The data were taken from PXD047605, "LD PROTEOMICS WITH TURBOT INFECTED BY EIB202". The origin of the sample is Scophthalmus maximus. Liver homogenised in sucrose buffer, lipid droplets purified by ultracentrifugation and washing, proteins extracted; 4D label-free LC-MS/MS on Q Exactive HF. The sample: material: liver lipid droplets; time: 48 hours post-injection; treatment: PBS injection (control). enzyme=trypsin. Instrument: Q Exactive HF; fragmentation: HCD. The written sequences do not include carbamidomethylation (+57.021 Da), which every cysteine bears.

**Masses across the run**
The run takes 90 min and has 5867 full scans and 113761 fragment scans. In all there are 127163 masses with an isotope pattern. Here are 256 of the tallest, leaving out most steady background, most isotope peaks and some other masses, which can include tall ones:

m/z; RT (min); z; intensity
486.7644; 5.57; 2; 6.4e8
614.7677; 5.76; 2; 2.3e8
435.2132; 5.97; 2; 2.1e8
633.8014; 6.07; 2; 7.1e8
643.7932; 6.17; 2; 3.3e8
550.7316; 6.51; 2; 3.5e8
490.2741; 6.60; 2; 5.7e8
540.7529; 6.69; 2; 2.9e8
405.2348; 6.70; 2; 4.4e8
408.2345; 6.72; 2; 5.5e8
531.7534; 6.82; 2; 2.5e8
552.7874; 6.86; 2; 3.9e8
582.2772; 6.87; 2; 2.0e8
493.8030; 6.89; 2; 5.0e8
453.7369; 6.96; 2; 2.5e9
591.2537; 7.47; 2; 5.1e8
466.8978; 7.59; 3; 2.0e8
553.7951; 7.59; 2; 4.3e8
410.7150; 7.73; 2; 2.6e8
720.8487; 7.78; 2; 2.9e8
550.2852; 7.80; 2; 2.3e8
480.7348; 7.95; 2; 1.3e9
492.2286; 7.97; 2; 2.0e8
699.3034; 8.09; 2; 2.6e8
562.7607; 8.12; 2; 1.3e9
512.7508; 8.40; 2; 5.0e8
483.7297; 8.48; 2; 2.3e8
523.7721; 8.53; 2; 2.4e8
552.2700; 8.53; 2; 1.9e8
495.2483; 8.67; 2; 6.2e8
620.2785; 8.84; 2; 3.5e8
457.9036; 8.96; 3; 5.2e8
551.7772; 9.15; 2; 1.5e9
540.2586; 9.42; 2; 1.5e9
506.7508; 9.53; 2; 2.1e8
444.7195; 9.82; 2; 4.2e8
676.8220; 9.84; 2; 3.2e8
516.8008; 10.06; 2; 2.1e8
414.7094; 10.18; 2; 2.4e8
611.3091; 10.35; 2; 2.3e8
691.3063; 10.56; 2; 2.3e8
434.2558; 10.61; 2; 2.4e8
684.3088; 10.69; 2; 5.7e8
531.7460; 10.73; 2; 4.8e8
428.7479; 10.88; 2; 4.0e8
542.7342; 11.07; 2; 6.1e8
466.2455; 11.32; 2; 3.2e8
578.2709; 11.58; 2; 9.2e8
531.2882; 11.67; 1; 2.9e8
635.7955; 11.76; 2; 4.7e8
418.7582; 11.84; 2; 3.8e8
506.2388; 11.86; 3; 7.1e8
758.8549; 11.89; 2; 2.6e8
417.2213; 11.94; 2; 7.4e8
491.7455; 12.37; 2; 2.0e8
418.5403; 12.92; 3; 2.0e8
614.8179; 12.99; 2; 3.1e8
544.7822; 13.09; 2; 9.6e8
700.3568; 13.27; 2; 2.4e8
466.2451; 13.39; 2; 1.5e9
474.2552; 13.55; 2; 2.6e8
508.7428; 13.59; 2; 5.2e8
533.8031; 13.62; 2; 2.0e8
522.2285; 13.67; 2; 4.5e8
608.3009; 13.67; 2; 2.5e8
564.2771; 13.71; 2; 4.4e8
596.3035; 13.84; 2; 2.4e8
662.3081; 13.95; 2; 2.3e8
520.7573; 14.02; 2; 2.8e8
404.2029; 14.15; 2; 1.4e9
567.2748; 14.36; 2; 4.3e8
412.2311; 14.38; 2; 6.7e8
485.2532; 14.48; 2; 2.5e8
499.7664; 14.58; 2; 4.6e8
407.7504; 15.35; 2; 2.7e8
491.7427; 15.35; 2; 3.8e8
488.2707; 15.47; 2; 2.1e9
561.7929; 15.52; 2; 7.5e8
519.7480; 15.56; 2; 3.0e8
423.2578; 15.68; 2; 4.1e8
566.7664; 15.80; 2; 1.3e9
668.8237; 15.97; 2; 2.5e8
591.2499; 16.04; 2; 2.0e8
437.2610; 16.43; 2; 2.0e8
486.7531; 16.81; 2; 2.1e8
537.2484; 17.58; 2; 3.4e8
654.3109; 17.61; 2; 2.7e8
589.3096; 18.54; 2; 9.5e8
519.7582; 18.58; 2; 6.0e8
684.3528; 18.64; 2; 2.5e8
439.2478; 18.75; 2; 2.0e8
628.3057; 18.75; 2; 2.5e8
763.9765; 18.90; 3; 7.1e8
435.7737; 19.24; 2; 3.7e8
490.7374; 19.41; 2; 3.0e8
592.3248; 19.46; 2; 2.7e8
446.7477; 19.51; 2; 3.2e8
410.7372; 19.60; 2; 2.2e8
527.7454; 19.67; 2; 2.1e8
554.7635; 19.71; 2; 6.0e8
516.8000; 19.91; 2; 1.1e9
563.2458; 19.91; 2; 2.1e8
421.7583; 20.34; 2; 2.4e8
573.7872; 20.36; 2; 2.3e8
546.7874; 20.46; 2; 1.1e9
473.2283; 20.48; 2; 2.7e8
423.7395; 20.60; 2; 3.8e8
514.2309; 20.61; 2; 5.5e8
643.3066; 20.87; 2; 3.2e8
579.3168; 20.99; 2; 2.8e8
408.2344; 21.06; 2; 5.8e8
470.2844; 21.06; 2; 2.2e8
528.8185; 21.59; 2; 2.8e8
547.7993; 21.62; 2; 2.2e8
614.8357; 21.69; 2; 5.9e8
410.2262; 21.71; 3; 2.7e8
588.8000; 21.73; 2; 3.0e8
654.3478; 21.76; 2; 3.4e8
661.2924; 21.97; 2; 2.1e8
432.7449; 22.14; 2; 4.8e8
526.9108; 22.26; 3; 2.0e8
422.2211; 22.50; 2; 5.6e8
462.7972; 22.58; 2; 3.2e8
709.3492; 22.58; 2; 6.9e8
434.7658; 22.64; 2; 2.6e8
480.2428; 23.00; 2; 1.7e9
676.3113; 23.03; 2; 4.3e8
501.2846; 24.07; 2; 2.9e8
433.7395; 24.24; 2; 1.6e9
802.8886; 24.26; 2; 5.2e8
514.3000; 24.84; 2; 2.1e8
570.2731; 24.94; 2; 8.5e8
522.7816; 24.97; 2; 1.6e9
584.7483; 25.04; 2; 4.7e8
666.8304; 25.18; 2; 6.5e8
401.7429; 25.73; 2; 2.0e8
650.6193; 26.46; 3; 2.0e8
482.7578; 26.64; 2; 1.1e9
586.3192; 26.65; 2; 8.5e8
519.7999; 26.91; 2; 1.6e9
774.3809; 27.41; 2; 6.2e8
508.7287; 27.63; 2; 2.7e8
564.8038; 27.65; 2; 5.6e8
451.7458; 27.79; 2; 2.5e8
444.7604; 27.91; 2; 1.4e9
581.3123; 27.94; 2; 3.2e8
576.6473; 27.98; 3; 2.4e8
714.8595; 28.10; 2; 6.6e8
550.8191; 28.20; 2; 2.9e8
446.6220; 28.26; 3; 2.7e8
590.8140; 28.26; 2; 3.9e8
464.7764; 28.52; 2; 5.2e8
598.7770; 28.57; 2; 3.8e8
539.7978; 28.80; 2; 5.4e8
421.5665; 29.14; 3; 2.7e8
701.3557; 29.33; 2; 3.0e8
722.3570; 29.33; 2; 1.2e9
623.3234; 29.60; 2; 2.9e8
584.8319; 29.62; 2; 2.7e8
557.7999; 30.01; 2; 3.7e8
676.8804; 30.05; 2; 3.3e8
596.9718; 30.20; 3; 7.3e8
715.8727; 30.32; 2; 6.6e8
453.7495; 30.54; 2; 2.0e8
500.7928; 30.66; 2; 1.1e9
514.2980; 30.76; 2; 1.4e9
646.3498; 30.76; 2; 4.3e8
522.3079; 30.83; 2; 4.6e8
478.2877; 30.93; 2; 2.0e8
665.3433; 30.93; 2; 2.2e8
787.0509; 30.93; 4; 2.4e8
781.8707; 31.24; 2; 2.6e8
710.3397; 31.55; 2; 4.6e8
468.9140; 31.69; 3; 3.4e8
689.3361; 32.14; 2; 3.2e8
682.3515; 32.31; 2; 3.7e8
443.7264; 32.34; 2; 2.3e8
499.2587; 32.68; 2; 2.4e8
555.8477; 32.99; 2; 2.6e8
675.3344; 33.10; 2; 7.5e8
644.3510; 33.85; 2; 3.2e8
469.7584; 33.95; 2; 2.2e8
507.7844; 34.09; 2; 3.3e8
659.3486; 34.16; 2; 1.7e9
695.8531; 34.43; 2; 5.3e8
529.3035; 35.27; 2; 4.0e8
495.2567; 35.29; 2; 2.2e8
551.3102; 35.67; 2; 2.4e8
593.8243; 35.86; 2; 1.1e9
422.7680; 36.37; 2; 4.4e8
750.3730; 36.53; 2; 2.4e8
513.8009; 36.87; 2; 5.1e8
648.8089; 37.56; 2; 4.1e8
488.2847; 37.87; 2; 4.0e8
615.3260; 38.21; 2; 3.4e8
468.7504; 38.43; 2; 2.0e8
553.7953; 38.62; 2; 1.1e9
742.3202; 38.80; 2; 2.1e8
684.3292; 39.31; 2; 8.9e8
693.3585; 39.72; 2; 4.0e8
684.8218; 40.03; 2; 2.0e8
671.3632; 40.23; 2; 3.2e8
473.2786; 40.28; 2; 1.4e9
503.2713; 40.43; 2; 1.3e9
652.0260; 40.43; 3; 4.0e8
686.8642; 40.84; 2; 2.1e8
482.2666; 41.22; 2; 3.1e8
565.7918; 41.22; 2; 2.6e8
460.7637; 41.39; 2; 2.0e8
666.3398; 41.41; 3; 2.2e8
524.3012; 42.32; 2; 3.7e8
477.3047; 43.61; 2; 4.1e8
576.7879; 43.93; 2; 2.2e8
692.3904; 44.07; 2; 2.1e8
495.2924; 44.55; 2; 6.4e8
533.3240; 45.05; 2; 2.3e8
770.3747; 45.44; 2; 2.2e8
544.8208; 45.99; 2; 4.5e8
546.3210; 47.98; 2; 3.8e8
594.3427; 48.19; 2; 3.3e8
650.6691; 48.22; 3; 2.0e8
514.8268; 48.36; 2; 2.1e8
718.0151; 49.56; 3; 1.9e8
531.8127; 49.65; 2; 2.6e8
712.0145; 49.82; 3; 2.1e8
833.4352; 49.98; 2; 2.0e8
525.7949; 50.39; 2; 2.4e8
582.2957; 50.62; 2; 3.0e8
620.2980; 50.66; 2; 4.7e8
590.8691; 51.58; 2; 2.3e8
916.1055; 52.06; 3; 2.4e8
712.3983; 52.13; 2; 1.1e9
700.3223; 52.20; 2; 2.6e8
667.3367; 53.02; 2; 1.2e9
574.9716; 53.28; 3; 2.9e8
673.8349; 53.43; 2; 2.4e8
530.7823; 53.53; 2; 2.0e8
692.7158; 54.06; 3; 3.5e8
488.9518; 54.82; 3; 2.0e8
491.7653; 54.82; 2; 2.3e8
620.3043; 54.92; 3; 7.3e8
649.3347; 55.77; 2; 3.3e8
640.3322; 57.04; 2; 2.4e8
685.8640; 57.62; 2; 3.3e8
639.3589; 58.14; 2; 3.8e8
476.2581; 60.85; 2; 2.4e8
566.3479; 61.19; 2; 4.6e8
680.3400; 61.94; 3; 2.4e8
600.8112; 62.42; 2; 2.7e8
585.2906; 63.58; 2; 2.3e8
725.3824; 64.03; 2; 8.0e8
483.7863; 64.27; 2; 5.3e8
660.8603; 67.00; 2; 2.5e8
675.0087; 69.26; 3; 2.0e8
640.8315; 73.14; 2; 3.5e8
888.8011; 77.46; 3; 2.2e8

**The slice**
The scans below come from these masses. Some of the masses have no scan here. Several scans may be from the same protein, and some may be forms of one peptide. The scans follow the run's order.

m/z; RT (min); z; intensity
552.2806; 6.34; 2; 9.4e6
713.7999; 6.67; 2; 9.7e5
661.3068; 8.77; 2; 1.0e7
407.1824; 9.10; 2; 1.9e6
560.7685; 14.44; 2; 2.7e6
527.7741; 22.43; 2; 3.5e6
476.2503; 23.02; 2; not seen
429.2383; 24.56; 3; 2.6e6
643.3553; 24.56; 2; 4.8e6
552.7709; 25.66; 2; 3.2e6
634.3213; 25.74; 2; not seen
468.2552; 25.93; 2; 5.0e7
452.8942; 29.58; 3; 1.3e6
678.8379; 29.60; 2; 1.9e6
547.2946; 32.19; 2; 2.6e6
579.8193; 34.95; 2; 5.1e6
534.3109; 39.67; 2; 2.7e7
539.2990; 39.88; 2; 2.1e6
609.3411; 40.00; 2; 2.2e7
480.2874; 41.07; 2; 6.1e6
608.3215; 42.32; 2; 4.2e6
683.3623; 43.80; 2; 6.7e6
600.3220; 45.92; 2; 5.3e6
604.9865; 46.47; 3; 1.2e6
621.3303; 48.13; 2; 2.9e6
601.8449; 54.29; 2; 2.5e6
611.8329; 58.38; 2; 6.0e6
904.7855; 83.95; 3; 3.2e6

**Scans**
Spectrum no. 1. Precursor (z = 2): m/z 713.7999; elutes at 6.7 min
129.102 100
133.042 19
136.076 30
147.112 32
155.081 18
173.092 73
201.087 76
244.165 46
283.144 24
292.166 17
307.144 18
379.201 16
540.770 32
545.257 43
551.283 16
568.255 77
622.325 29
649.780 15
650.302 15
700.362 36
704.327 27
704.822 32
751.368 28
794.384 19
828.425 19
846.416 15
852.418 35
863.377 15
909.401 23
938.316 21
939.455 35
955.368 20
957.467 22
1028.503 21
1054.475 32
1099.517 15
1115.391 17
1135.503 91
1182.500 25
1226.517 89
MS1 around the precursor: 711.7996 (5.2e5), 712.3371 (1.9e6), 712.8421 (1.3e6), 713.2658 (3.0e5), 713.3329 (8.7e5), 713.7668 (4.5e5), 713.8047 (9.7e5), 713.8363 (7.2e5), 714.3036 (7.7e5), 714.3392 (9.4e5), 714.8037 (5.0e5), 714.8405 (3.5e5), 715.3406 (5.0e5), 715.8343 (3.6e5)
Ion assignments:
mz,ion
147.112,y1
379.201,y3
551.283,y5
622.325,y6
751.368,y7
852.418,y8
939.455,y9
1054.475,y10
1226.517,y12
201.087,b2
129.102,y1-H2O
173.092,a2
Candidate sequences:
1. AEGDDSTEATATMK [fairly high, 90%]
Source protein: Vitellogenin domain-containing protein (apoba, A0A8D3CAT6)

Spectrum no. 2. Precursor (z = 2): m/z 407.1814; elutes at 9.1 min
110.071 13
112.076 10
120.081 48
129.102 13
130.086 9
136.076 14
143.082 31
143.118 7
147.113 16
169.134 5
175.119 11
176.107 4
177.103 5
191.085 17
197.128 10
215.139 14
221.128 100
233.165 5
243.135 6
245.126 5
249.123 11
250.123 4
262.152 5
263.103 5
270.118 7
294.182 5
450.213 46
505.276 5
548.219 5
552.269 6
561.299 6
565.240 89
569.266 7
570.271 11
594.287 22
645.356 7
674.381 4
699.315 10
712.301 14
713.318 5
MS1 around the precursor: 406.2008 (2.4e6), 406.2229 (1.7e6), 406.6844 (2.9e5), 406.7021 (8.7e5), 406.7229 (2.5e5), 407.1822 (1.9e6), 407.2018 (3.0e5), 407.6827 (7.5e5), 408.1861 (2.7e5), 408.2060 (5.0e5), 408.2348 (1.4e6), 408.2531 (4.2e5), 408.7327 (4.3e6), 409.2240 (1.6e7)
Ion assignments:
mz,ion
175.119,y1
262.152,y2
450.213,y4
565.240,y5
712.301,y6
249.123,b2
245.126,y2-NH3
548.219,y5-NH3
221.128,a2
263.103,int. FD
120.081,F immonium
Candidate sequences:
1. TFDGMSR [high, 98%]
Source protein: Vitellogenin domain-containing protein (apoba, A0A8D3CAT6)

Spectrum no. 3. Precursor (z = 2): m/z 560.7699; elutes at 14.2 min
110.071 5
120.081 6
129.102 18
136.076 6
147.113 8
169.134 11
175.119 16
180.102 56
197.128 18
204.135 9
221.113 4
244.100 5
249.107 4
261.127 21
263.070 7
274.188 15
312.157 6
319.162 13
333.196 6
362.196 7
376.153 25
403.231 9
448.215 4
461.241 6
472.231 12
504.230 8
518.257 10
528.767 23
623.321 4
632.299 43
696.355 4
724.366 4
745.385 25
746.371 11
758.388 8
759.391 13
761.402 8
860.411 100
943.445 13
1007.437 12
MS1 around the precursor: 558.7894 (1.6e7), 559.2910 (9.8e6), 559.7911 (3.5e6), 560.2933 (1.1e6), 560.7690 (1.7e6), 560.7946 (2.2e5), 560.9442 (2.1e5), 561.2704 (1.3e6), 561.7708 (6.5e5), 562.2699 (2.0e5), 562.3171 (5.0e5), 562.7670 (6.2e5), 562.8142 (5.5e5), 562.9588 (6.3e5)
Ion assignments:
mz,ion
175.119,y1
274.188,y2
403.231,y3
518.257,y4
632.299,y5
745.385,y6
860.411,y7
1007.437,y8
504.230,y8²⁺
261.127,b2
376.153,b3
943.445,y8-CH4SO
472.231,y8-CH4SO²⁺
197.128,b2-CH4SO
312.157,b3-CH4SO
528.767,precursor-CH4SO²⁺
263.070,int. M(ox)D
Candidate sequences:
1. LM(ox)DINDEVR [high, 99%]
Source protein: Vitellogenin domain-containing protein (apoba, A0A8D3CAT6)

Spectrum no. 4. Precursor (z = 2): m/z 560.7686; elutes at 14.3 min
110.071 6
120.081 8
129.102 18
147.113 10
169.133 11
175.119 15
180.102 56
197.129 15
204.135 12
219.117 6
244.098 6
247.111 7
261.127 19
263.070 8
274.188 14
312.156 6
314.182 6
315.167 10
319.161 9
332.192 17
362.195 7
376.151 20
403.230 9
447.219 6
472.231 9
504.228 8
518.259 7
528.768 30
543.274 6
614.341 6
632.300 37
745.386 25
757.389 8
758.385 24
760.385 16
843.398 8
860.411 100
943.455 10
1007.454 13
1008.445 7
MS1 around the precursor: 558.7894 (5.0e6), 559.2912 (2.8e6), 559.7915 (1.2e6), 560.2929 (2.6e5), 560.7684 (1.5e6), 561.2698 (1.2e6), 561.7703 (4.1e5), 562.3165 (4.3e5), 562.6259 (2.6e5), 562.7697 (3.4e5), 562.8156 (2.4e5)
Same precursor as scan 3 and at about the same time. Recurring here: scan 3's y2, y3, y4, y5, y6, y7, y8 and y8²⁺.
Ion assignments:
mz,ion
175.119,y1
274.188,y2
403.230,y3
518.259,y4
632.300,y5
745.386,y6
860.411,y7
1007.454,y8
504.228,y8²⁺
261.127,b2
376.151,b3
943.455,y8-CH4SO
472.231,y8-CH4SO²⁺
197.129,b2-CH4SO
312.156,b3-CH4SO
528.768,precursor-CH4SO²⁺
263.070,int. M(ox)D
Candidate sequences:
1. LM(ox)DINDEVR [high, 99%]
Source protein: Vitellogenin domain-containing protein (apoba, A0A8D3CAT6)

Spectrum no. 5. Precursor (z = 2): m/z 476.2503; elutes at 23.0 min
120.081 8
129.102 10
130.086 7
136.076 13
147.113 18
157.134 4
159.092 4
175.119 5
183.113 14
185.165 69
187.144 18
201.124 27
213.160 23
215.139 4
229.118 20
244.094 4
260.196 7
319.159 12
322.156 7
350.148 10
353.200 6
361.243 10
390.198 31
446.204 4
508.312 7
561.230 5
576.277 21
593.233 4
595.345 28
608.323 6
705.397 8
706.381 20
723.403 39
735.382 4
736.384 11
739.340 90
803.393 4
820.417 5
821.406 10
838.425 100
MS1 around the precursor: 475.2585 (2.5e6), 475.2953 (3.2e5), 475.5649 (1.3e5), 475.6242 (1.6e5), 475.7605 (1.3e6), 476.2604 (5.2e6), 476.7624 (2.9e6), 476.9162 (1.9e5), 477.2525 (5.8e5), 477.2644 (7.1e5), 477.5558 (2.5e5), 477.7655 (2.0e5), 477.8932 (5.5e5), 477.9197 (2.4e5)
Ion assignments:
mz,ion
147.113,y1
319.159,y3
390.198,y4
576.277,y5
739.340,y6
213.160,b2
129.102,y1-H2O
130.086,y1-NH3
185.165,a2
244.094,int. AGD
322.156,int. YW-CO
350.148,int. YW
136.076,Y immonium
159.092,W immonium
Candidate sequences:
1. IVYWAGDK [high, 99%]
Source protein: Vitellogenin domain-containing protein (apoba, A0A8D3CAT6)
Likely also present: LDQSFTIK/2 at m/z 476.26, with b2 229.118, y2 260.196, y3 361.243, y4 508.312, y5 595.345, y6 723.403, y7 838.425

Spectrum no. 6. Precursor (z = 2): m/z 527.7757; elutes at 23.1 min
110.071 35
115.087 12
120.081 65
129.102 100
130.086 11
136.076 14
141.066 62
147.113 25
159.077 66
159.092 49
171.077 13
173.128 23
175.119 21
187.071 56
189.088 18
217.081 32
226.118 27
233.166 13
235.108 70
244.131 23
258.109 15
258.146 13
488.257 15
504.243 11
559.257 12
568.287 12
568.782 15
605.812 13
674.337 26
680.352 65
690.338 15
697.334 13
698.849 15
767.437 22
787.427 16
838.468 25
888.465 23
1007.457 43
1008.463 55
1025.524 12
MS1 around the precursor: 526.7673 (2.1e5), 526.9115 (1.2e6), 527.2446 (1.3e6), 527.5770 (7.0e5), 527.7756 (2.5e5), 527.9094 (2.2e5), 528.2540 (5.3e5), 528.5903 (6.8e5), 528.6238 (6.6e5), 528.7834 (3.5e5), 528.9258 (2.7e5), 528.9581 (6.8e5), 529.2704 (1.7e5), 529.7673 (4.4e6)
Ion assignments:
mz,ion
147.113,y1
767.437,y7
838.468,y8
217.081,b2
129.102,y1-H2O
130.086,y1-NH3
189.088,a2
120.081,F immonium
Candidate sequences:
1. TDASFTATLK [medium, 70%]
2. other [very low, 30%]
Source protein: Vitellogenin domain-containing protein (apoba, A0A8D3CAT6), if the peptide is right
Likely also present: GEWGQHTLWQQGR/3 at m/z 528.26, with y1 175.119, b2 187.071, y4 488.257, y5 674.337, y7 888.465, y8 1025.524

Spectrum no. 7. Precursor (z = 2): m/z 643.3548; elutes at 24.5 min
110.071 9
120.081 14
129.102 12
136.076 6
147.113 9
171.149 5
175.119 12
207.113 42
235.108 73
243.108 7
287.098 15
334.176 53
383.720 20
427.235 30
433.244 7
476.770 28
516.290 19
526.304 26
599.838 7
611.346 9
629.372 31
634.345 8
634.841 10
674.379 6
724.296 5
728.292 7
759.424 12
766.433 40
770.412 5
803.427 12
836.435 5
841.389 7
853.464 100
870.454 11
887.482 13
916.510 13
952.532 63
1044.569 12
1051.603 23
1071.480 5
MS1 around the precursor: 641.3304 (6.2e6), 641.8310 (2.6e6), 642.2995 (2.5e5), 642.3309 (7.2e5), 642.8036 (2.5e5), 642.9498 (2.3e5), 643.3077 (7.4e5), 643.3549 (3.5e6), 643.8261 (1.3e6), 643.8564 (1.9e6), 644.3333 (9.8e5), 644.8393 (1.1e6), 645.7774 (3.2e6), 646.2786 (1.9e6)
Ion assignments:
mz,ion
175.119,y1
516.290,y4
629.372,y5
766.433,y6
383.720,y6²⁺
853.464,y7
427.235,y7²⁺
952.532,y8
476.770,y8²⁺
1051.603,y9
526.304,y9²⁺
599.838,y10²⁺
235.108,b2
334.176,b3
433.244,b4
836.435,y7-NH3
207.113,a2
634.345,precursor-H2O²⁺
634.841,precursor-NH3²⁺
110.071,H immonium
120.081,F immonium
Candidate sequences:
1. SFVVSHLNNIR [high, 99%]
Source protein: Vitellogenin domain-containing protein (apoba, A0A8D3CAT6)

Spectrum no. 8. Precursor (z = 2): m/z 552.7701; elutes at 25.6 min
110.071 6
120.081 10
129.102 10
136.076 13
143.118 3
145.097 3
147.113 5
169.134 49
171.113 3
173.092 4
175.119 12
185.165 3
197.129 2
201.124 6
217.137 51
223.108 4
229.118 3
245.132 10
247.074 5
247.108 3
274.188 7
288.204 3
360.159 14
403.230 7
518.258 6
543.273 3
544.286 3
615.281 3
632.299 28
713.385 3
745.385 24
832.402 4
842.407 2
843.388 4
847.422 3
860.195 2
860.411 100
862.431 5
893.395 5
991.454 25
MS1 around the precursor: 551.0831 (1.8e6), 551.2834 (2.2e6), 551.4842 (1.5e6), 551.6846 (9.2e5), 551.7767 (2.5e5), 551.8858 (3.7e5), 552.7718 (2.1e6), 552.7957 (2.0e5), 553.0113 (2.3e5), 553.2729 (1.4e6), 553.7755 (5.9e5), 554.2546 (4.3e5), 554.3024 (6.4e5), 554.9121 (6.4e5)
Relative to scan 4, this peptide measures about 16.00 Da lighter. Recurring here: that scan's y1, y2, y3, y4, y5, y6 and y7. Shifted by that mass: that scan's b2 to 245.132, b3 to 360.159, y8 to 991.454.
Ion assignments:
mz,ion
175.119,y1
274.188,y2
403.230,y3
518.258,y4
632.299,y5
745.385,y6
860.411,y7
991.454,y8
245.132,b2
360.159,b3
842.407,y7-H2O
843.388,y7-NH3
217.137,a2
201.124,int. DI-CO
229.118,int. DI
247.074,int. MD
Candidate sequences:
1. LMDINDEVR [high, 99%]
Source protein: Vitellogenin domain-containing protein (apoba, A0A8D3CAT6)

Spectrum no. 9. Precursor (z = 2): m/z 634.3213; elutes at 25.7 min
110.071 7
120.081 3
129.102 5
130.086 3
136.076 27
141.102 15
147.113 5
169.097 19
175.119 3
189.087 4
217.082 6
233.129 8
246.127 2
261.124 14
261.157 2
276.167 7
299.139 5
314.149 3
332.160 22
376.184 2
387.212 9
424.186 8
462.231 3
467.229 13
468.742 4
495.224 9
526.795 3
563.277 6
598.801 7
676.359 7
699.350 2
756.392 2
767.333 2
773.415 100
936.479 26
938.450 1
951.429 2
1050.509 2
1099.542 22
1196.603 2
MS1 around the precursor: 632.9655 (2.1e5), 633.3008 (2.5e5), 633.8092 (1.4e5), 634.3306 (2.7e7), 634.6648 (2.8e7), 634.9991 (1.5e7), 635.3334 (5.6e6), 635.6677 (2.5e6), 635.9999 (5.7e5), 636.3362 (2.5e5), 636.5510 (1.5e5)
Ion assignments:
mz,ion
175.119,y1
276.167,y2
462.231,y4
563.277,y5
676.359,y6
773.415,y7
387.212,y7²⁺
936.479,y8
468.742,y8²⁺
1099.542,y9
1196.603,y10
598.801,y10²⁺
169.097,b2
332.160,b3
495.224,b4
756.392,y7-NH3
314.149,b3-H2O
141.102,a2
467.229,a4
233.129,int. PY-CO
261.124,int. PY
424.186,int. PYY
136.076,Y immonium
Candidate sequences:
1. APYYPLTGETR [high, 99%]
Source protein: Vitellogenin domain-containing protein (apoba, A0A8D3CAT6)

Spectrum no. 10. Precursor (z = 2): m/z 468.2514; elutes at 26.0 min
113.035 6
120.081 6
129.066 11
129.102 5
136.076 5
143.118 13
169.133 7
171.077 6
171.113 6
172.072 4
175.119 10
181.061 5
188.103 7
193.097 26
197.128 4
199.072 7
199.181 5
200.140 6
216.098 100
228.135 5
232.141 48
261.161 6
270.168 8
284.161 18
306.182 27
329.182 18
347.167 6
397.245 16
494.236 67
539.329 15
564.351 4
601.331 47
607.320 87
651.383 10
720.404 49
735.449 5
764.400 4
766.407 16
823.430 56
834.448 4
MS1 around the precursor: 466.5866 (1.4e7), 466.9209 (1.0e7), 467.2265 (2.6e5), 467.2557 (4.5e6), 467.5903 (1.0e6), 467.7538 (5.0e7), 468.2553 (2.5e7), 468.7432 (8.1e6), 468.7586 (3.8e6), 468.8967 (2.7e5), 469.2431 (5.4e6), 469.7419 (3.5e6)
Ion assignments:
mz,ion
175.119,y1
232.141,y2
347.167,y3
494.236,y4
607.320,y5
720.404,y6
834.448,y7
216.098,b2
329.182,b3
199.072,b2-NH3
188.103,a2
200.140,int. NI-CO
228.135,int. NI
261.161,int. IF
120.081,F immonium
Candidate sequences:
1. TNIIFDGR [high, 99%]
Source protein: Vitellogenin domain-containing protein (apoba, A0A8D3CAT6)

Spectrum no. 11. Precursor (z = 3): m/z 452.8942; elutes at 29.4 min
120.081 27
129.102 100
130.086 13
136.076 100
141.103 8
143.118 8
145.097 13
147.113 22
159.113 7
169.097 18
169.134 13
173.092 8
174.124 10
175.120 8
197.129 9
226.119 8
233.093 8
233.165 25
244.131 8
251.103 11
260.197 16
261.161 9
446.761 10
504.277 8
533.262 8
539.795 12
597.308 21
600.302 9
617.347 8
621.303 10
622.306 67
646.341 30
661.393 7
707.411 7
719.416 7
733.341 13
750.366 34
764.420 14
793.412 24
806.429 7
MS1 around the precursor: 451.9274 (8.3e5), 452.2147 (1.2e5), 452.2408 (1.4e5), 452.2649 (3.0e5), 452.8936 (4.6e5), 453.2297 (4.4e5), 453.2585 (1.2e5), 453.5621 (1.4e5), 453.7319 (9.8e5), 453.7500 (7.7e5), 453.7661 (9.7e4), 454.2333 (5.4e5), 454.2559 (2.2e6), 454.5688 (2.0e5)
Ion assignments:
mz,ion
147.113,y1
260.197,y2
617.347,y5
764.420,y6
446.761,y7²⁺
504.277,y8²⁺
539.795,y9²⁺
597.308,y10²⁺
129.102,y1-H2O
130.086,y1-NH3
251.103,a2
120.081,F immonium
136.076,Y immonium
Candidate sequences:
1. YDADKFEVELK [high, 99%]
Source protein: Vitellogenin domain-containing protein (apoba, A0A8D3CAT6)

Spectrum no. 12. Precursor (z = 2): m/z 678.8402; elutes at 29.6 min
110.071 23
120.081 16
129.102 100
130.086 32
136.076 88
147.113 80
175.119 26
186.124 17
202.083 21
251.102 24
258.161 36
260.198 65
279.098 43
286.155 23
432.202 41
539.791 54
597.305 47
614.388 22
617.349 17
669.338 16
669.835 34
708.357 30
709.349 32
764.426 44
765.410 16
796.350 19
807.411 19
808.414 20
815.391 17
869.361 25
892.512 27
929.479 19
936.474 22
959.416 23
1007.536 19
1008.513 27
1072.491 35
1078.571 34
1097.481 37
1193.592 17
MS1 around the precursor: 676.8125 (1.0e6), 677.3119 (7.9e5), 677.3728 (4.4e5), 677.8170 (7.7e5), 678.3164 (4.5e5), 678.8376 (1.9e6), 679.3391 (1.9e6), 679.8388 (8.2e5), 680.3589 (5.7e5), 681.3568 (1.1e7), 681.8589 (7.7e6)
The same neutral mass as scan 11, in a different charge state and at about the same time. The peaks in common include scan 11's y1, y2, y5, y6, y9²⁺ and y10²⁺.
Ion assignments:
mz,ion
147.113,y1
260.198,y2
617.349,y5
764.426,y6
892.512,y7
1007.536,y8
1078.571,y9
539.791,y9²⁺
1193.592,y10
597.305,y10²⁺
279.098,b2
869.361,b7
1097.481,b9
129.102,y1-H2O
130.086,y1-NH3
251.102,a2
669.835,precursor-H2O²⁺
120.081,F immonium
136.076,Y immonium
Candidate sequences:
1. YDADKFEVELK [high, 99%]
Source protein: Vitellogenin domain-containing protein (apoba, A0A8D3CAT6)

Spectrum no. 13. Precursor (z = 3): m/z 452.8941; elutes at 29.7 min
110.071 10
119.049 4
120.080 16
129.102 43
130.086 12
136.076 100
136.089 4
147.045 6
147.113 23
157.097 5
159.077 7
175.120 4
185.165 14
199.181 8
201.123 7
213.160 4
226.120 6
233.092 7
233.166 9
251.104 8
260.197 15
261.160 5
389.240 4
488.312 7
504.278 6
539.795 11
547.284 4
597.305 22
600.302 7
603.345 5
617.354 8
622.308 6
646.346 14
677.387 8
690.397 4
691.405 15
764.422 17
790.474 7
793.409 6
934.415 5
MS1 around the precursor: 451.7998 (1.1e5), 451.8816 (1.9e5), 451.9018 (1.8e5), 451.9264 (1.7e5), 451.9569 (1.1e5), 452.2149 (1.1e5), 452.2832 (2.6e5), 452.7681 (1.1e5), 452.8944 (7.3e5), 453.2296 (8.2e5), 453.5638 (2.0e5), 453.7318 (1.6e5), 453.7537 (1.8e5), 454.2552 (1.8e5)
The same precursor as scan 11 and at about the same time. The peaks in common include that scan's y1, y2, y5, y6, y8²⁺, y9²⁺ and y10²⁺.
Ion assignments:
mz,ion
147.113,y1
260.197,y2
389.240,y3
488.312,y4
617.354,y5
764.422,y6
504.278,y8²⁺
539.795,y9²⁺
597.305,y10²⁺
129.102,y1-H2O
130.086,y1-NH3
251.104,a2
120.080,F immonium
136.076,Y immonium
Candidate sequences:
1. YDADKFEVELK [high, 99%]
Source protein: Vitellogenin domain-containing protein (apoba, A0A8D3CAT6)

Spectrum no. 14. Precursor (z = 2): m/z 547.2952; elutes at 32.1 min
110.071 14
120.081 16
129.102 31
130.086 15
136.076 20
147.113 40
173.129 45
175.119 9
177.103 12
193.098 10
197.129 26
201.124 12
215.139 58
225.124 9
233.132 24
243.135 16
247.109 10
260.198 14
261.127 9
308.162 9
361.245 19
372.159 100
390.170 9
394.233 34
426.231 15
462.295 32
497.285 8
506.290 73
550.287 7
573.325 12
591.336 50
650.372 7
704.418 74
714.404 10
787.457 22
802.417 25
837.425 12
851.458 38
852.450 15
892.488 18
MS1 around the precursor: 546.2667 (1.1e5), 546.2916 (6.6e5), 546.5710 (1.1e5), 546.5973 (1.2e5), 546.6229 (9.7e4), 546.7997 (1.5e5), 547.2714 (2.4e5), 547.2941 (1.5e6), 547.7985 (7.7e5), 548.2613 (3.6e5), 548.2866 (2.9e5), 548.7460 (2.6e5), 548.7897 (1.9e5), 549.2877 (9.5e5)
Ion assignments:
mz,ion
147.113,y1
260.198,y2
361.245,y3
462.295,y4
591.336,y5
704.418,y6
851.458,y7
426.231,y7²⁺
243.135,b2
390.170,b3
129.102,y1-H2O
130.086,y1-NH3
573.325,y5-H2O
787.457,y7-CH4SO
394.233,y7-CH4SO²⁺
225.124,b2-H2O
372.159,b3-H2O
215.139,a2
233.132,int. LM(ox)-CO
261.127,int. LM(ox)
Candidate sequences:
1. ELM(ox)LETTLK [high, 99%]
Source protein: Vitellogenin domain-containing protein (apoba, A0A8D3CAT6)

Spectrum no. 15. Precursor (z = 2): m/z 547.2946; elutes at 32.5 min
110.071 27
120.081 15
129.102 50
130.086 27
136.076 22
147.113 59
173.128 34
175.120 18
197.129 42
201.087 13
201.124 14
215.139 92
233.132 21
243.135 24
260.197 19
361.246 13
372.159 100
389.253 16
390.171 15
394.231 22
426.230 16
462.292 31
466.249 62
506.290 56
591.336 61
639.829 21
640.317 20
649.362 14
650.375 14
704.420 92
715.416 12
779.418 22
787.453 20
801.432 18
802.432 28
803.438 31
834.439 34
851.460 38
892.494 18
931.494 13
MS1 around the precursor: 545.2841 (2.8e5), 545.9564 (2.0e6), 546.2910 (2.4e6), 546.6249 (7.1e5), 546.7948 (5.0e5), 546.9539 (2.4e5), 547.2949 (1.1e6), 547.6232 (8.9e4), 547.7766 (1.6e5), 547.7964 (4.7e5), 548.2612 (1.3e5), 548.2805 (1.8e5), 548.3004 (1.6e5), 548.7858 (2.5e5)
The same precursor as scan 14 and at about the same time. Shared peaks include that scan's y1, y2, y3, y4, y5, y6, y7 and y7²⁺.
Ion assignments:
mz,ion
147.113,y1
260.197,y2
361.246,y3
462.292,y4
591.336,y5
704.420,y6
851.460,y7
426.230,y7²⁺
243.135,b2
390.171,b3
129.102,y1-H2O
130.086,y1-NH3
787.453,y7-CH4SO
394.231,y7-CH4SO²⁺
372.159,b3-H2O
215.139,a2
Candidate sequences:
1. ELM(ox)LETTLK [high, 99%]
Source protein: Vitellogenin domain-containing protein (apoba, A0A8D3CAT6)

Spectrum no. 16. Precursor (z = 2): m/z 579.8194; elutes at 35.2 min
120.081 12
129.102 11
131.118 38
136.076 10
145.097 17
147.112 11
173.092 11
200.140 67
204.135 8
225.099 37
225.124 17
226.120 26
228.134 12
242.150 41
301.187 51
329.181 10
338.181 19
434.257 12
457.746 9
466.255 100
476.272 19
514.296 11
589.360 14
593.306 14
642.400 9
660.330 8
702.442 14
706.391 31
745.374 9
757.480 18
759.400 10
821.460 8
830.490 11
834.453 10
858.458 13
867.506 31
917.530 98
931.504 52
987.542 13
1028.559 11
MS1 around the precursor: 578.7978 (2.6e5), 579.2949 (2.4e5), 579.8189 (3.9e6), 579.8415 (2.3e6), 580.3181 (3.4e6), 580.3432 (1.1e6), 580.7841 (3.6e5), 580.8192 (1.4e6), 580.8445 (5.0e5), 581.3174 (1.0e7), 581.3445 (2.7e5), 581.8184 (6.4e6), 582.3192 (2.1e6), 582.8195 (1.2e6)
Ion assignments:
mz,ion
593.306,y5
706.391,y6
834.453,y7
931.504,y8
466.255,y8²⁺
228.134,b2
867.506,y8-CH4SO
434.257,y8-CH4SO²⁺
457.746,y8-NH3²⁺
200.140,a2
Candidate sequences:
1. NIPQLTLM(ox)GR [fairly high, 90%]
Source protein: Vitellogenin domain-containing protein (apoba, A0A8D3CAT6)
Likely also present: LQSQLLSLEK/2 at m/z 579.84, with y1 147.112, b2 242.150, b3 329.181, y4 476.272, y5 589.360, y6 702.442, y8 917.530

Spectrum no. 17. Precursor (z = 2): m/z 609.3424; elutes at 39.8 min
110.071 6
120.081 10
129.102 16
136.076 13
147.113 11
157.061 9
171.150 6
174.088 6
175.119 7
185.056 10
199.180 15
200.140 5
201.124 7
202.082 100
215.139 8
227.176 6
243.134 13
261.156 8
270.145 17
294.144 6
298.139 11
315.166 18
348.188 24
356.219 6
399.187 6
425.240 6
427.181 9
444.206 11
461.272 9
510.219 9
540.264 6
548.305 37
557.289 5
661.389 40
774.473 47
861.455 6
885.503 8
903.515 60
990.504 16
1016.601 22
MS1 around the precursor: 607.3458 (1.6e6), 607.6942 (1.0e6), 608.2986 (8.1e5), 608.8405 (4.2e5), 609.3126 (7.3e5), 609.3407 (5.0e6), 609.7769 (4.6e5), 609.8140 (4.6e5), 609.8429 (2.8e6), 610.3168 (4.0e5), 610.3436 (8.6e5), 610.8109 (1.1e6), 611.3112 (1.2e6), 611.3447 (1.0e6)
Ion assignments:
mz,ion
147.113,y1
261.156,y2
348.188,y3
461.272,y4
548.305,y5
661.389,y6
774.473,y7
903.515,y8
1016.601,y9
202.082,b2
315.166,b3
444.206,b4
557.289,b5
129.102,y1-H2O
885.503,y8-H2O
185.056,b2-NH3
298.139,b3-NH3
427.181,b4-NH3
540.264,b5-NH3
174.088,a2
199.180,int. LL-CO
201.124,int. LS
215.139,int. IE-CO
227.176,int. LL
243.134,int. IE
356.219,int. IEL
Candidate sequences:
1. SNIELLSISNK [high, 99%]
Source protein: Vitellogenin domain-containing protein (apoba, A0A8D3CAT6)

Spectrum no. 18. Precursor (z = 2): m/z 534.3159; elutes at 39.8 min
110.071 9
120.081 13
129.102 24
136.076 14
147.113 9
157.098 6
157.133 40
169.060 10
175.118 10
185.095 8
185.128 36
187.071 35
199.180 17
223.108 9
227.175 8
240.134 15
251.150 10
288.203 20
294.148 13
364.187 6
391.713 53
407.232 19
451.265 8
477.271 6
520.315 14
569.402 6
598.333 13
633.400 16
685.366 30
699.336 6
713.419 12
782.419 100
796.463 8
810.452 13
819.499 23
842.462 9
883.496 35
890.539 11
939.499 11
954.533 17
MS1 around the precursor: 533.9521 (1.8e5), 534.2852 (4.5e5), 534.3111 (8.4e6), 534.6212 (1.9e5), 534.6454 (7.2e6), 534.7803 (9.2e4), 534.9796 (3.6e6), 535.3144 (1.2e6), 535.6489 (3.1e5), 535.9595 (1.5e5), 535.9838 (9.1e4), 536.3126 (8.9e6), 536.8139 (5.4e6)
Ion assignments:
mz,ion
147.113,y1
294.148,y2
407.232,y3
520.315,y4
633.400,y5
796.463,y6
883.496,y7
954.533,y8
185.128,b2
129.102,y1-H2O
569.402,y5-CH4SO
819.499,y7-CH4SO
890.539,y8-CH4SO
157.133,a2
364.187,int. SYL
477.271,int. SYLI
136.076,Y immonium
Candidate sequences:
1. IASYLILM(ox)K [fairly high, 90%]
Source protein: Vitellogenin domain-containing protein (apoba, A0A8D3CAT6)
Likely also present: EGVPSFYIR/2 at m/z 534.28, with y1 175.118, b2 187.071, y2 288.203, y3 451.265, y4 598.333, y5 685.366, y6 782.419

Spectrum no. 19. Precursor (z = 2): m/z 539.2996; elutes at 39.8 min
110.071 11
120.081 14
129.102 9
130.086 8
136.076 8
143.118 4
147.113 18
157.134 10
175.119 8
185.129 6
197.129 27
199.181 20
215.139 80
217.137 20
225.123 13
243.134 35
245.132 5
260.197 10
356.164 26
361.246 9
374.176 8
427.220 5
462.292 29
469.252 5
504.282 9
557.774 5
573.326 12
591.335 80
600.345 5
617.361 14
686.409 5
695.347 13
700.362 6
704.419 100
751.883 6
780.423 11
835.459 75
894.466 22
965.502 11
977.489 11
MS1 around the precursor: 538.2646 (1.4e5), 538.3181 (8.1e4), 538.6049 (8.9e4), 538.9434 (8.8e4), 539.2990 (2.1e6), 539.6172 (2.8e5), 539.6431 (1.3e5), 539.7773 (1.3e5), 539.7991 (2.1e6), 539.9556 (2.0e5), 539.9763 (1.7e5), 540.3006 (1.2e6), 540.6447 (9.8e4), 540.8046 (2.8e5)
Relative to scan 15, this peptide measures about 15.99 Da lighter. Shared peaks include scan 15's b2, y1, y2, y3, y4, y5 and y6. Moved by the same mass: scan 15's b3 to 374.176, y7 to 835.459.
Ion assignments:
mz,ion
147.113,y1
260.197,y2
361.246,y3
462.292,y4
591.335,y5
704.419,y6
835.459,y7
243.134,b2
374.176,b3
129.102,y1-H2O
130.086,y1-NH3
573.326,y5-H2O
686.409,y6-H2O
225.123,b2-H2O
356.164,b3-H2O
469.252,b4-H2O
215.139,a2
217.137,int. LM-CO
245.132,int. LM
Candidate sequences:
1. ELMLETTLK [high, 99%]
Source protein: Vitellogenin domain-containing protein (apoba, A0A8D3CAT6)
Likely also present: LANYLETVR/2 at m/z 539.80, with y1 175.119, b2 185.129, y4 504.282, y5 617.361, y6 780.423, y7 894.466, y8 965.502

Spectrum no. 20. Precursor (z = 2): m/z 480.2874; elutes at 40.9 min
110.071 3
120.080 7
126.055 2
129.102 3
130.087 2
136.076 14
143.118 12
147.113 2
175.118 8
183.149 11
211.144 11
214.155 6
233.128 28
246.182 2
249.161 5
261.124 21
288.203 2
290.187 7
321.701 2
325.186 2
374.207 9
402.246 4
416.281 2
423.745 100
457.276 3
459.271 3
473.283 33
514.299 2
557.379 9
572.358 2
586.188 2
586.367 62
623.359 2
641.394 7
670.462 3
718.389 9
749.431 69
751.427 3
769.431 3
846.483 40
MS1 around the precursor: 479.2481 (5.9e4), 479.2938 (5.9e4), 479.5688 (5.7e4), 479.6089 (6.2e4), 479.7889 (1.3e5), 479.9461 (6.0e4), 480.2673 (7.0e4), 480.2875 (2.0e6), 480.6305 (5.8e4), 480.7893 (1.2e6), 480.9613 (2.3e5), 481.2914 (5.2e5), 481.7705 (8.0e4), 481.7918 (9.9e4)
Ion assignments:
mz,ion
175.118,y1
288.203,y2
402.246,y3
473.283,y4
586.367,y5
749.431,y6
846.483,y7
423.745,y7²⁺
211.144,b2
374.207,b3
183.149,a2
233.128,int. PY-CO
261.124,int. PY
136.076,Y immonium
Candidate sequences:
1. IPYLANLR [high, 99%]
Source protein: Vitellogenin domain-containing protein (apoba, A0A8D3CAT6)

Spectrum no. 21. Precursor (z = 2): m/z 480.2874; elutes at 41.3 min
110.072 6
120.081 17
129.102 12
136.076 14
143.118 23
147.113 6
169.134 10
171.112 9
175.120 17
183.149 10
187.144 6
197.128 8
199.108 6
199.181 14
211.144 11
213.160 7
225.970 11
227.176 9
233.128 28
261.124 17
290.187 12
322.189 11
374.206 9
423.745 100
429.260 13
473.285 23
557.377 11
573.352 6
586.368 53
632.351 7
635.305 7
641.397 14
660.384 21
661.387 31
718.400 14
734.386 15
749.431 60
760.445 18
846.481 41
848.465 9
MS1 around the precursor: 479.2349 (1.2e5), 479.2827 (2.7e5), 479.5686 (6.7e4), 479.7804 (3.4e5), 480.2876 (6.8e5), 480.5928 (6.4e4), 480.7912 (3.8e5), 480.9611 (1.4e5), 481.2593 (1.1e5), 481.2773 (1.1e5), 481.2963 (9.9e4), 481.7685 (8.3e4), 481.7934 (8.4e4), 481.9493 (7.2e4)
The same precursor as scan 20 and at about the same time. Shared peaks include scan 20's b2, b3, y1, y4, y5, y6, y7 and y7²⁺.
Ion assignments:
mz,ion
175.120,y1
473.285,y4
586.368,y5
749.431,y6
846.481,y7
423.745,y7²⁺
211.144,b2
374.206,b3
183.149,a2
233.128,int. PY-CO
261.124,int. PY
136.076,Y immonium
Candidate sequences:
1. IPYLANLR [high, 98%]
Source protein: Vitellogenin domain-containing protein (apoba, A0A8D3CAT6)

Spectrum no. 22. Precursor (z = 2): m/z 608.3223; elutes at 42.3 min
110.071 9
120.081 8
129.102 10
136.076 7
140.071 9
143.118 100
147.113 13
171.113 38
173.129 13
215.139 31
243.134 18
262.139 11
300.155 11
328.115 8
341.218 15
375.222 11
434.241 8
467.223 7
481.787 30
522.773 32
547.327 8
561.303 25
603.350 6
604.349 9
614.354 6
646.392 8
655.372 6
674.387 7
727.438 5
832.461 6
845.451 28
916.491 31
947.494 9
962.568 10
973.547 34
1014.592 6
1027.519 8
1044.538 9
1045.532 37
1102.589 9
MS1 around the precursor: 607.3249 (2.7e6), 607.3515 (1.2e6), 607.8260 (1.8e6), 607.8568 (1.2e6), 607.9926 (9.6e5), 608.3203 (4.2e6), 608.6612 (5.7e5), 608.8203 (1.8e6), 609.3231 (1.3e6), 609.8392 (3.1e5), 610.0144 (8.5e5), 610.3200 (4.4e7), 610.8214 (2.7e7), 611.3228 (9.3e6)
Ion assignments:
mz,ion
147.113,y1
262.139,y2
375.222,y3
561.303,y4
674.387,y5
845.451,y7
916.491,y8
1045.532,y9
171.113,b2
300.155,b3
129.102,y1-H2O
1027.519,y9-H2O
143.118,a2
Candidate sequences:
1. GIEAGNIWLDK [high, 99%]
Source protein: Vitellogenin domain-containing protein (apoba, A0A8D3CAT6)
Likely also present: LEGGNVVLTWK/2 at m/z 608.34, with b2 243.134, y3 434.241, y4 547.327, y5 646.392, y9 973.547, y10 1102.589

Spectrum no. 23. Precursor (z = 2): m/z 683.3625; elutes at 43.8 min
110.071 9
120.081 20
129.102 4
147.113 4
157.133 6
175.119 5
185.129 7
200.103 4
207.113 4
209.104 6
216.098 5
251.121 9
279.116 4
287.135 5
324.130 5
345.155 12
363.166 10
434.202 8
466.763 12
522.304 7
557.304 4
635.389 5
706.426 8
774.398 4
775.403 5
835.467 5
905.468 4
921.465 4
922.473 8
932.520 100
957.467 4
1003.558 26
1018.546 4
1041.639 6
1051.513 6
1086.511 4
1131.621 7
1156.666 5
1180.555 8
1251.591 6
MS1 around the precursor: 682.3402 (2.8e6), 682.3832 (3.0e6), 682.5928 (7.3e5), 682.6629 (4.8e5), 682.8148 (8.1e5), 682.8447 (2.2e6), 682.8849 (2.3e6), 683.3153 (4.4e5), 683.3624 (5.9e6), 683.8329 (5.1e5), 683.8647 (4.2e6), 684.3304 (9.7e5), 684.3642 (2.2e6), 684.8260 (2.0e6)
Ion assignments:
mz,ion
175.119,y1
522.304,y4
635.389,y5
706.426,y6
835.467,y7
932.520,y8
466.763,y8²⁺
1003.558,y9
1131.621,y10
363.166,b3
434.202,b4
557.304,y10-H2O²⁺
345.155,b3-H2O
207.113,a2
157.133,int. AI-CO
185.129,int. AI
200.103,int. QA
216.098,int. SQ
287.135,int. SQA
120.081,F immonium
Candidate sequences:
1. FSQAPEAIAYLR [high, 99%]
Source protein: Vitellogenin domain-containing protein (apoba, A0A8D3CAT6)

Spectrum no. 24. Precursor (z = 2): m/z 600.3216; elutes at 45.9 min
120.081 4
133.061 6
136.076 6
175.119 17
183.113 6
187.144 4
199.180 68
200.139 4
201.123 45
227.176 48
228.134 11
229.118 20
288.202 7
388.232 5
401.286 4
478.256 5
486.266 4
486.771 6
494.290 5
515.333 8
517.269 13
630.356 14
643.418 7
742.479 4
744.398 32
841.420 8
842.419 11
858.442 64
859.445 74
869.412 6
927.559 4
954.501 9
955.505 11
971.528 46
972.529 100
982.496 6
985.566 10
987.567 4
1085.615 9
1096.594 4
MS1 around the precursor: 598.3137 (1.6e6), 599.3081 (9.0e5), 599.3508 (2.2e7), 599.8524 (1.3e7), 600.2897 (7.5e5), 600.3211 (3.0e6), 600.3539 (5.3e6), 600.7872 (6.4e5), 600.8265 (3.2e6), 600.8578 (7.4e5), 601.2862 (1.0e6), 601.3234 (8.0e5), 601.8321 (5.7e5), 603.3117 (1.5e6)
Ion assignments:
mz,ion
175.119,y1
388.232,y3
517.269,y4
630.356,y5
744.398,y6
858.442,y7
971.528,y8
486.266,y8²⁺
229.118,b2
841.420,y7-NH3
954.501,y8-NH3
201.123,a2
Candidate sequences:
1. DILNNLENVR [high, 99%]
Source protein: Vitellogenin domain-containing protein (apoba, A0A8D3CAT6)

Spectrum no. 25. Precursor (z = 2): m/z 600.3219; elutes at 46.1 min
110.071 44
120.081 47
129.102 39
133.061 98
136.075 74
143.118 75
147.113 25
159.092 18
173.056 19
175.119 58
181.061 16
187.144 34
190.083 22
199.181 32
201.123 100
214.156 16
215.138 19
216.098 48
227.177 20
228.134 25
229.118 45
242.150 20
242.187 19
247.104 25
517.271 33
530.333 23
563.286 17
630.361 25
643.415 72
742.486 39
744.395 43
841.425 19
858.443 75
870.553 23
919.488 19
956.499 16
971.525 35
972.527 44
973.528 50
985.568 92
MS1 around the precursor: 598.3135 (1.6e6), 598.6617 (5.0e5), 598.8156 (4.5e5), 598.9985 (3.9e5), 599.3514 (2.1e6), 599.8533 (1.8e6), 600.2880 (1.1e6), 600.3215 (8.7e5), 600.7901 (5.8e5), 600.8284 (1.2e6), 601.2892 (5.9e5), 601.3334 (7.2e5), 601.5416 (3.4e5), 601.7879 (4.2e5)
The same precursor as scan 24 and at about the same time. Recurring here: scan 24's b2, y1, y4, y5, y6, y7 and y8.
Ion assignments:
mz,ion
175.119,y1
517.271,y4
630.361,y5
744.395,y6
858.443,y7
971.525,y8
229.118,b2
201.123,a2
Candidate sequences:
1. DILNNLENVR [high, 99%]
Source protein: Vitellogenin domain-containing protein (apoba, A0A8D3CAT6)

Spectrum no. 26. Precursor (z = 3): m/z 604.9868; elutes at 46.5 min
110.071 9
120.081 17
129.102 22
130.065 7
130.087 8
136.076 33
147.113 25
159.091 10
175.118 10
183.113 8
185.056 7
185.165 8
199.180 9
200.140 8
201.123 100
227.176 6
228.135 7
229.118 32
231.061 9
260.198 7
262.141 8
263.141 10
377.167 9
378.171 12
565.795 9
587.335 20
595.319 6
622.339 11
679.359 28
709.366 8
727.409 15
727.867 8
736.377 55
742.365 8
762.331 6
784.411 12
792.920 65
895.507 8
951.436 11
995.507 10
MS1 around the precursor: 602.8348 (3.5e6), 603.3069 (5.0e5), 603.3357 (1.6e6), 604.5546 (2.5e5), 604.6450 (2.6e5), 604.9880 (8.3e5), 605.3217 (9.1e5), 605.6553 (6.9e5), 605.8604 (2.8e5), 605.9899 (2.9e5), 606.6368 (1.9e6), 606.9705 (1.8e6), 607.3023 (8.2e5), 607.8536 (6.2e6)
Ion assignments:
mz,ion
147.113,y1
260.198,y2
565.795,y9²⁺
622.339,y10²⁺
679.359,y11²⁺
736.377,y12²⁺
792.920,y13²⁺
229.118,b2
129.102,y1-H2O
130.087,y1-NH3
727.867,y12-NH3²⁺
784.411,y13-NH3²⁺
201.123,a2
199.180,int. IL-CO
200.140,int. LN-CO
227.176,int. IL
228.135,int. LN
Candidate sequences:
1. DILNNLENVRDEQLK [high, 99%]
Source protein: Vitellogenin domain-containing protein (apoba, A0A8D3CAT6)

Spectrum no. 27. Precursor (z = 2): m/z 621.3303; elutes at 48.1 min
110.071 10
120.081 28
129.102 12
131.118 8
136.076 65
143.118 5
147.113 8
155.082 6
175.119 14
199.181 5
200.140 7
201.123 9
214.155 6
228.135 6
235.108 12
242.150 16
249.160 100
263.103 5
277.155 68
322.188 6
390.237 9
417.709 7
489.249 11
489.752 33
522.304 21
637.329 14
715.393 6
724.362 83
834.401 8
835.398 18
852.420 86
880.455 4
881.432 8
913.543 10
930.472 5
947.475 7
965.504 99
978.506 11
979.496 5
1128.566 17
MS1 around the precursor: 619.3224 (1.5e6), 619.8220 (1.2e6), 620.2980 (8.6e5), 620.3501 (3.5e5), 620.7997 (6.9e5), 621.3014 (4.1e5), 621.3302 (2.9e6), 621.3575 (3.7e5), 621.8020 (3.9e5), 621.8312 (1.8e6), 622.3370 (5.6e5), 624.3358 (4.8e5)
Ion assignments:
mz,ion
175.119,y1
322.188,y2
522.304,y4
637.329,y5
724.362,y6
852.420,y7
965.504,y8
1128.566,y9
277.155,b2
390.237,b3
834.401,y7-H2O
835.398,y7-NH3
417.709,y7-H2O²⁺
249.160,a2
201.123,int. SL
214.155,int. LQ-CO
242.150,int. LQ
120.081,F immonium
136.076,Y immonium
Candidate sequences:
1. LYLQSDSLFR [high, 99%]
Source protein: Vitellogenin domain-containing protein (apoba, A0A8D3CAT6)

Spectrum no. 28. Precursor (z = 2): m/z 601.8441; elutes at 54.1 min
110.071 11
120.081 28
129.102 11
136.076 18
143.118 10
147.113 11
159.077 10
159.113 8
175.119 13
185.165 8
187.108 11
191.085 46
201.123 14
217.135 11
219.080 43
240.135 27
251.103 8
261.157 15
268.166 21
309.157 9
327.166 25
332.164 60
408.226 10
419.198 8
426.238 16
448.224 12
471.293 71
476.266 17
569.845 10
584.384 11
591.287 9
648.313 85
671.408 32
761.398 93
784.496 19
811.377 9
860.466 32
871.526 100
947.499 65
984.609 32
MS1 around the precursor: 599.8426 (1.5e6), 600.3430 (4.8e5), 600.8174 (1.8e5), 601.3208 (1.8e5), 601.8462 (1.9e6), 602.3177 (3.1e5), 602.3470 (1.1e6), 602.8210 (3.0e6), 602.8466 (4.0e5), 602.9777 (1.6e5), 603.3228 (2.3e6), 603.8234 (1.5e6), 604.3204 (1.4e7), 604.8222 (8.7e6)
Ion assignments:
mz,ion
147.113,y1
261.157,y3
471.293,y5
671.408,y7
784.496,y8
871.526,y9
984.609,y10
219.080,b2
332.164,b3
419.198,b4
129.102,y1-H2O
187.108,y2-NH3
268.166,b3-CH4SO
191.085,a2
569.845,precursor-CH4SO²⁺
201.123,int. IS
Candidate sequences:
1. M(ox)AISLSLPLGGK [high, 99%]
Source protein: Vitellogenin domain-containing protein (apoba, A0A8D3CAT6)
Likely also present: ASVSVLGDLMGR/2 at m/z 602.82, with b2 159.077, y1 175.119, y4 476.266, y6 648.313, y7 761.398, y8 860.466, y9 947.499

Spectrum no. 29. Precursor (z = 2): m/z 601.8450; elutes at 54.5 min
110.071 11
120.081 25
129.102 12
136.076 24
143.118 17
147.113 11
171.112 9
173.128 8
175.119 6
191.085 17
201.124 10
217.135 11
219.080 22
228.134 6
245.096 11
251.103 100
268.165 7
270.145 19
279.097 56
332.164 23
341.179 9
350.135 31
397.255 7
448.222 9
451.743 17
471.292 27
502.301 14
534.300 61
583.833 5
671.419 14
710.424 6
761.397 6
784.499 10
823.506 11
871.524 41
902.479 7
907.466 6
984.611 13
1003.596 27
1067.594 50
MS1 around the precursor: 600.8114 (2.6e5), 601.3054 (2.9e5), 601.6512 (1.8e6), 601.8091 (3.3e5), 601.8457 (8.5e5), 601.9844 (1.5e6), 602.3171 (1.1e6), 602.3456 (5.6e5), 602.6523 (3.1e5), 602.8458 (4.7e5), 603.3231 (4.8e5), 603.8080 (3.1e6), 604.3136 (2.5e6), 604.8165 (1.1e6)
Same precursor as scan 28 and at about the same time. Shared peaks include scan 28's b2, b3, y1, y5, y8, y9 and y10.
Ion assignments:
mz,ion
147.113,y1
471.292,y5
784.499,y8
871.524,y9
984.611,y10
219.080,b2
332.164,b3
129.102,y1-H2O
268.165,b3-CH4SO
191.085,a2
228.134,int. LGG
Candidate sequences:
1. M(ox)AISLSLPLGGK [high, 99%]
Source protein: Vitellogenin domain-containing protein (apoba, A0A8D3CAT6)
Likely also present: DYAVSTVPM(ox)LEALHLK/3 at m/z 601.65, with b2 279.097, b3 350.135, y3 397.255, y6 710.424, y7 823.506, y9 1067.594

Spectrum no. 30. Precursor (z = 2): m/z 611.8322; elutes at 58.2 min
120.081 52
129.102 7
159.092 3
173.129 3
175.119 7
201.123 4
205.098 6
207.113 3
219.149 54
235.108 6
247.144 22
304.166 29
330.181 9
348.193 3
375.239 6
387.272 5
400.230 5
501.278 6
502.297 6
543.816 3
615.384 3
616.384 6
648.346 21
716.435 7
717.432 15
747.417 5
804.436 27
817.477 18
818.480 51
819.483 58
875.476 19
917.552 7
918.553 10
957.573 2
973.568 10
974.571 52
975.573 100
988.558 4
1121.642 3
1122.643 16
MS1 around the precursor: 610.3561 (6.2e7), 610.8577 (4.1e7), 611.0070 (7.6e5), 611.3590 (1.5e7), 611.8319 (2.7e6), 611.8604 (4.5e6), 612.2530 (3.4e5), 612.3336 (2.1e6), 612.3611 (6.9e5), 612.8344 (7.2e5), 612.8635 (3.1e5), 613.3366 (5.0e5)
Ion assignments:
mz,ion
175.119,y1
400.230,y4
501.278,y5
648.346,y6
747.417,y7
804.436,y8
875.476,y9
988.558,y10
235.108,b2
348.193,b3
330.181,b3-H2O
207.113,a2
120.081,F immonium
Candidate sequences:
1. FSLAGVFTPGAR [high, 99%]
Source protein: Vitellogenin domain-containing protein (apoba, A0A8D3CAT6)
Likely also present: VFGVTTLDIVR/2 at m/z 610.36, with b2 247.144, b3 304.166, y3 387.272, y4 502.297, y5 615.384, y6 716.435, y7 817.477, y9 973.568

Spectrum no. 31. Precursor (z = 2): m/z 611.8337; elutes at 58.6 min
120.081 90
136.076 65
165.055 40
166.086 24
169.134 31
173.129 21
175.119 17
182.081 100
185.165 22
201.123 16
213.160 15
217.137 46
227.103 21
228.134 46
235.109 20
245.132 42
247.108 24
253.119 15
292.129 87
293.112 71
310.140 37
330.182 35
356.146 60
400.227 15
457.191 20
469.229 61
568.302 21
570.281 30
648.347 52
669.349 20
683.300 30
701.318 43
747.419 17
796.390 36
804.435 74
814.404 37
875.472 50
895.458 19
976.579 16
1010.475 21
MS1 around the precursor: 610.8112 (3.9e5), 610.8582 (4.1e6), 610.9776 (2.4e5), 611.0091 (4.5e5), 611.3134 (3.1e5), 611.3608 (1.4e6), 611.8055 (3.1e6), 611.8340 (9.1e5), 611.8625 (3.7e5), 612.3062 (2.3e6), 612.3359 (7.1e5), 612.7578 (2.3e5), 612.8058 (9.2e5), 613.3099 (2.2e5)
Same precursor as scan 30 and at about the same time. The peaks in common include that scan's b2, y1, y4, y6, y7, y8 and y9.
Ion assignments:
mz,ion
175.119,y1
400.227,y4
648.347,y6
747.419,y7
804.435,y8
875.472,y9
235.109,b2
330.182,b3-H2O
228.134,int. AGV
120.081,F immonium
Candidate sequences:
1. FSLAGVFTPGAR [high, 99%]
Source protein: Vitellogenin domain-containing protein (apoba, A0A8D3CAT6)

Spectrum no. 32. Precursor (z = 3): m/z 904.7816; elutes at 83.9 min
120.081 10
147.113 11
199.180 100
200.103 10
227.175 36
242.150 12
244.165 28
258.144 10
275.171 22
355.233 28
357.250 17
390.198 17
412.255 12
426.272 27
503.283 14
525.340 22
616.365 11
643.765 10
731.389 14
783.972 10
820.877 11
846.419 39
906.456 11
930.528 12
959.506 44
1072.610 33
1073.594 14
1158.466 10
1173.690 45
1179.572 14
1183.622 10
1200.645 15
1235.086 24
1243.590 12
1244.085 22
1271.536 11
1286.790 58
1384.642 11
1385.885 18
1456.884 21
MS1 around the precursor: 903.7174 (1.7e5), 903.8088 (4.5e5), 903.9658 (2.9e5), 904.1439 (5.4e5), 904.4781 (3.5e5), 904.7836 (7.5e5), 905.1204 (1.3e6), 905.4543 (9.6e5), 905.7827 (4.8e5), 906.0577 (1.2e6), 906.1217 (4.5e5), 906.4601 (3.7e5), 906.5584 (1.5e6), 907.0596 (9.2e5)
Ion assignments:
mz,ion
147.113,y1
275.171,y2
390.198,y3
503.283,y4
616.365,y5
731.389,y6
846.419,y7
959.506,y8
1200.645,y10
1179.572,y19²⁺
1243.590,y20²⁺
227.175,b2
355.233,b3
1271.536,b10
1384.642,b11
820.877,b13²⁺
258.144,y2-NH3
1183.622,y10-NH3
1235.086,y20-NH3²⁺
199.180,a2
242.150,int. IQ
1244.085,y20²⁺ 13C
Candidate sequences:
1. LIQDEDYHEQLQQLIDDILDQK [high, 99%]
Source protein: Vitellogenin domain-containing protein (apoba, A0A8D3CAT6)

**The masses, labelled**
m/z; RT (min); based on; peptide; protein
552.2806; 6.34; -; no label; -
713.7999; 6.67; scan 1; AEGDDSTEATATMK; apoba
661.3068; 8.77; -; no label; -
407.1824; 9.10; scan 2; TFDGMSR; apoba
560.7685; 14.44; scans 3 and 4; LM(ox)DINDEVR; apoba
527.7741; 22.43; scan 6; TDASFTATLK (uncertain); apoba, if the peptide is right
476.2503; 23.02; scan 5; IVYWAGDK; apoba
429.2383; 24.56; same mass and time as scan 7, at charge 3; SFVVSHLNNIR; apoba
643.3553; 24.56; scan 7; SFVVSHLNNIR; apoba
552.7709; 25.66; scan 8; LMDINDEVR; apoba
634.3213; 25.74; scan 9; APYYPLTGETR; apoba
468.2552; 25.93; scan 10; TNIIFDGR; apoba
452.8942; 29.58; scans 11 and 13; YDADKFEVELK; apoba
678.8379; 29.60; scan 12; YDADKFEVELK; apoba
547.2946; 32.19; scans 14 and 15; ELM(ox)LETTLK; apoba
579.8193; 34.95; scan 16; NIPQLTLM(ox)GR; apoba
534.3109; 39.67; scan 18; IASYLILM(ox)K; apoba
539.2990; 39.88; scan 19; ELMLETTLK; apoba
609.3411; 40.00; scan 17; SNIELLSISNK; apoba
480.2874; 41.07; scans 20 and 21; IPYLANLR; apoba
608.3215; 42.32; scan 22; GIEAGNIWLDK; apoba
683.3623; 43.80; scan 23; FSQAPEAIAYLR; apoba
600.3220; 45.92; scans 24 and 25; DILNNLENVR; apoba
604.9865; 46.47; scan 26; DILNNLENVRDEQLK; apoba
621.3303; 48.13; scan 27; LYLQSDSLFR; apoba
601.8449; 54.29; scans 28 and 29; M(ox)AISLSLPLGGK; apoba
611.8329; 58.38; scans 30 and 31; FSLAGVFTPGAR; apoba
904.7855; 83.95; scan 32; LIQDEDYHEQLQQLIDDILDQK; apoba

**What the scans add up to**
- Scans 1, 2, 3, 4, 5, 7, 8, 9, 10, 11, 12, 13, 14, 15, 16, 17, 18, 19, 20, 21, 22, 23, 24, 25, 26, 27, 28, 29, 30, 31 and 32: 21 peptides of Vitellogenin domain-containing protein (apoba, A0A8D3CAT6). These scans cover residues 526-534, 552-560, 569-594, 622-628, 641-648, 654-662, 701-708, 751-762, 830-841, 911-921, 970-980, 1022-1035, 1083-1092, 1151-1161, 1171-1192, 1207-1217, 1222-1229, 1246-1255 and 1263-1274 of its 4376 residues. Scan 6 may belong here too.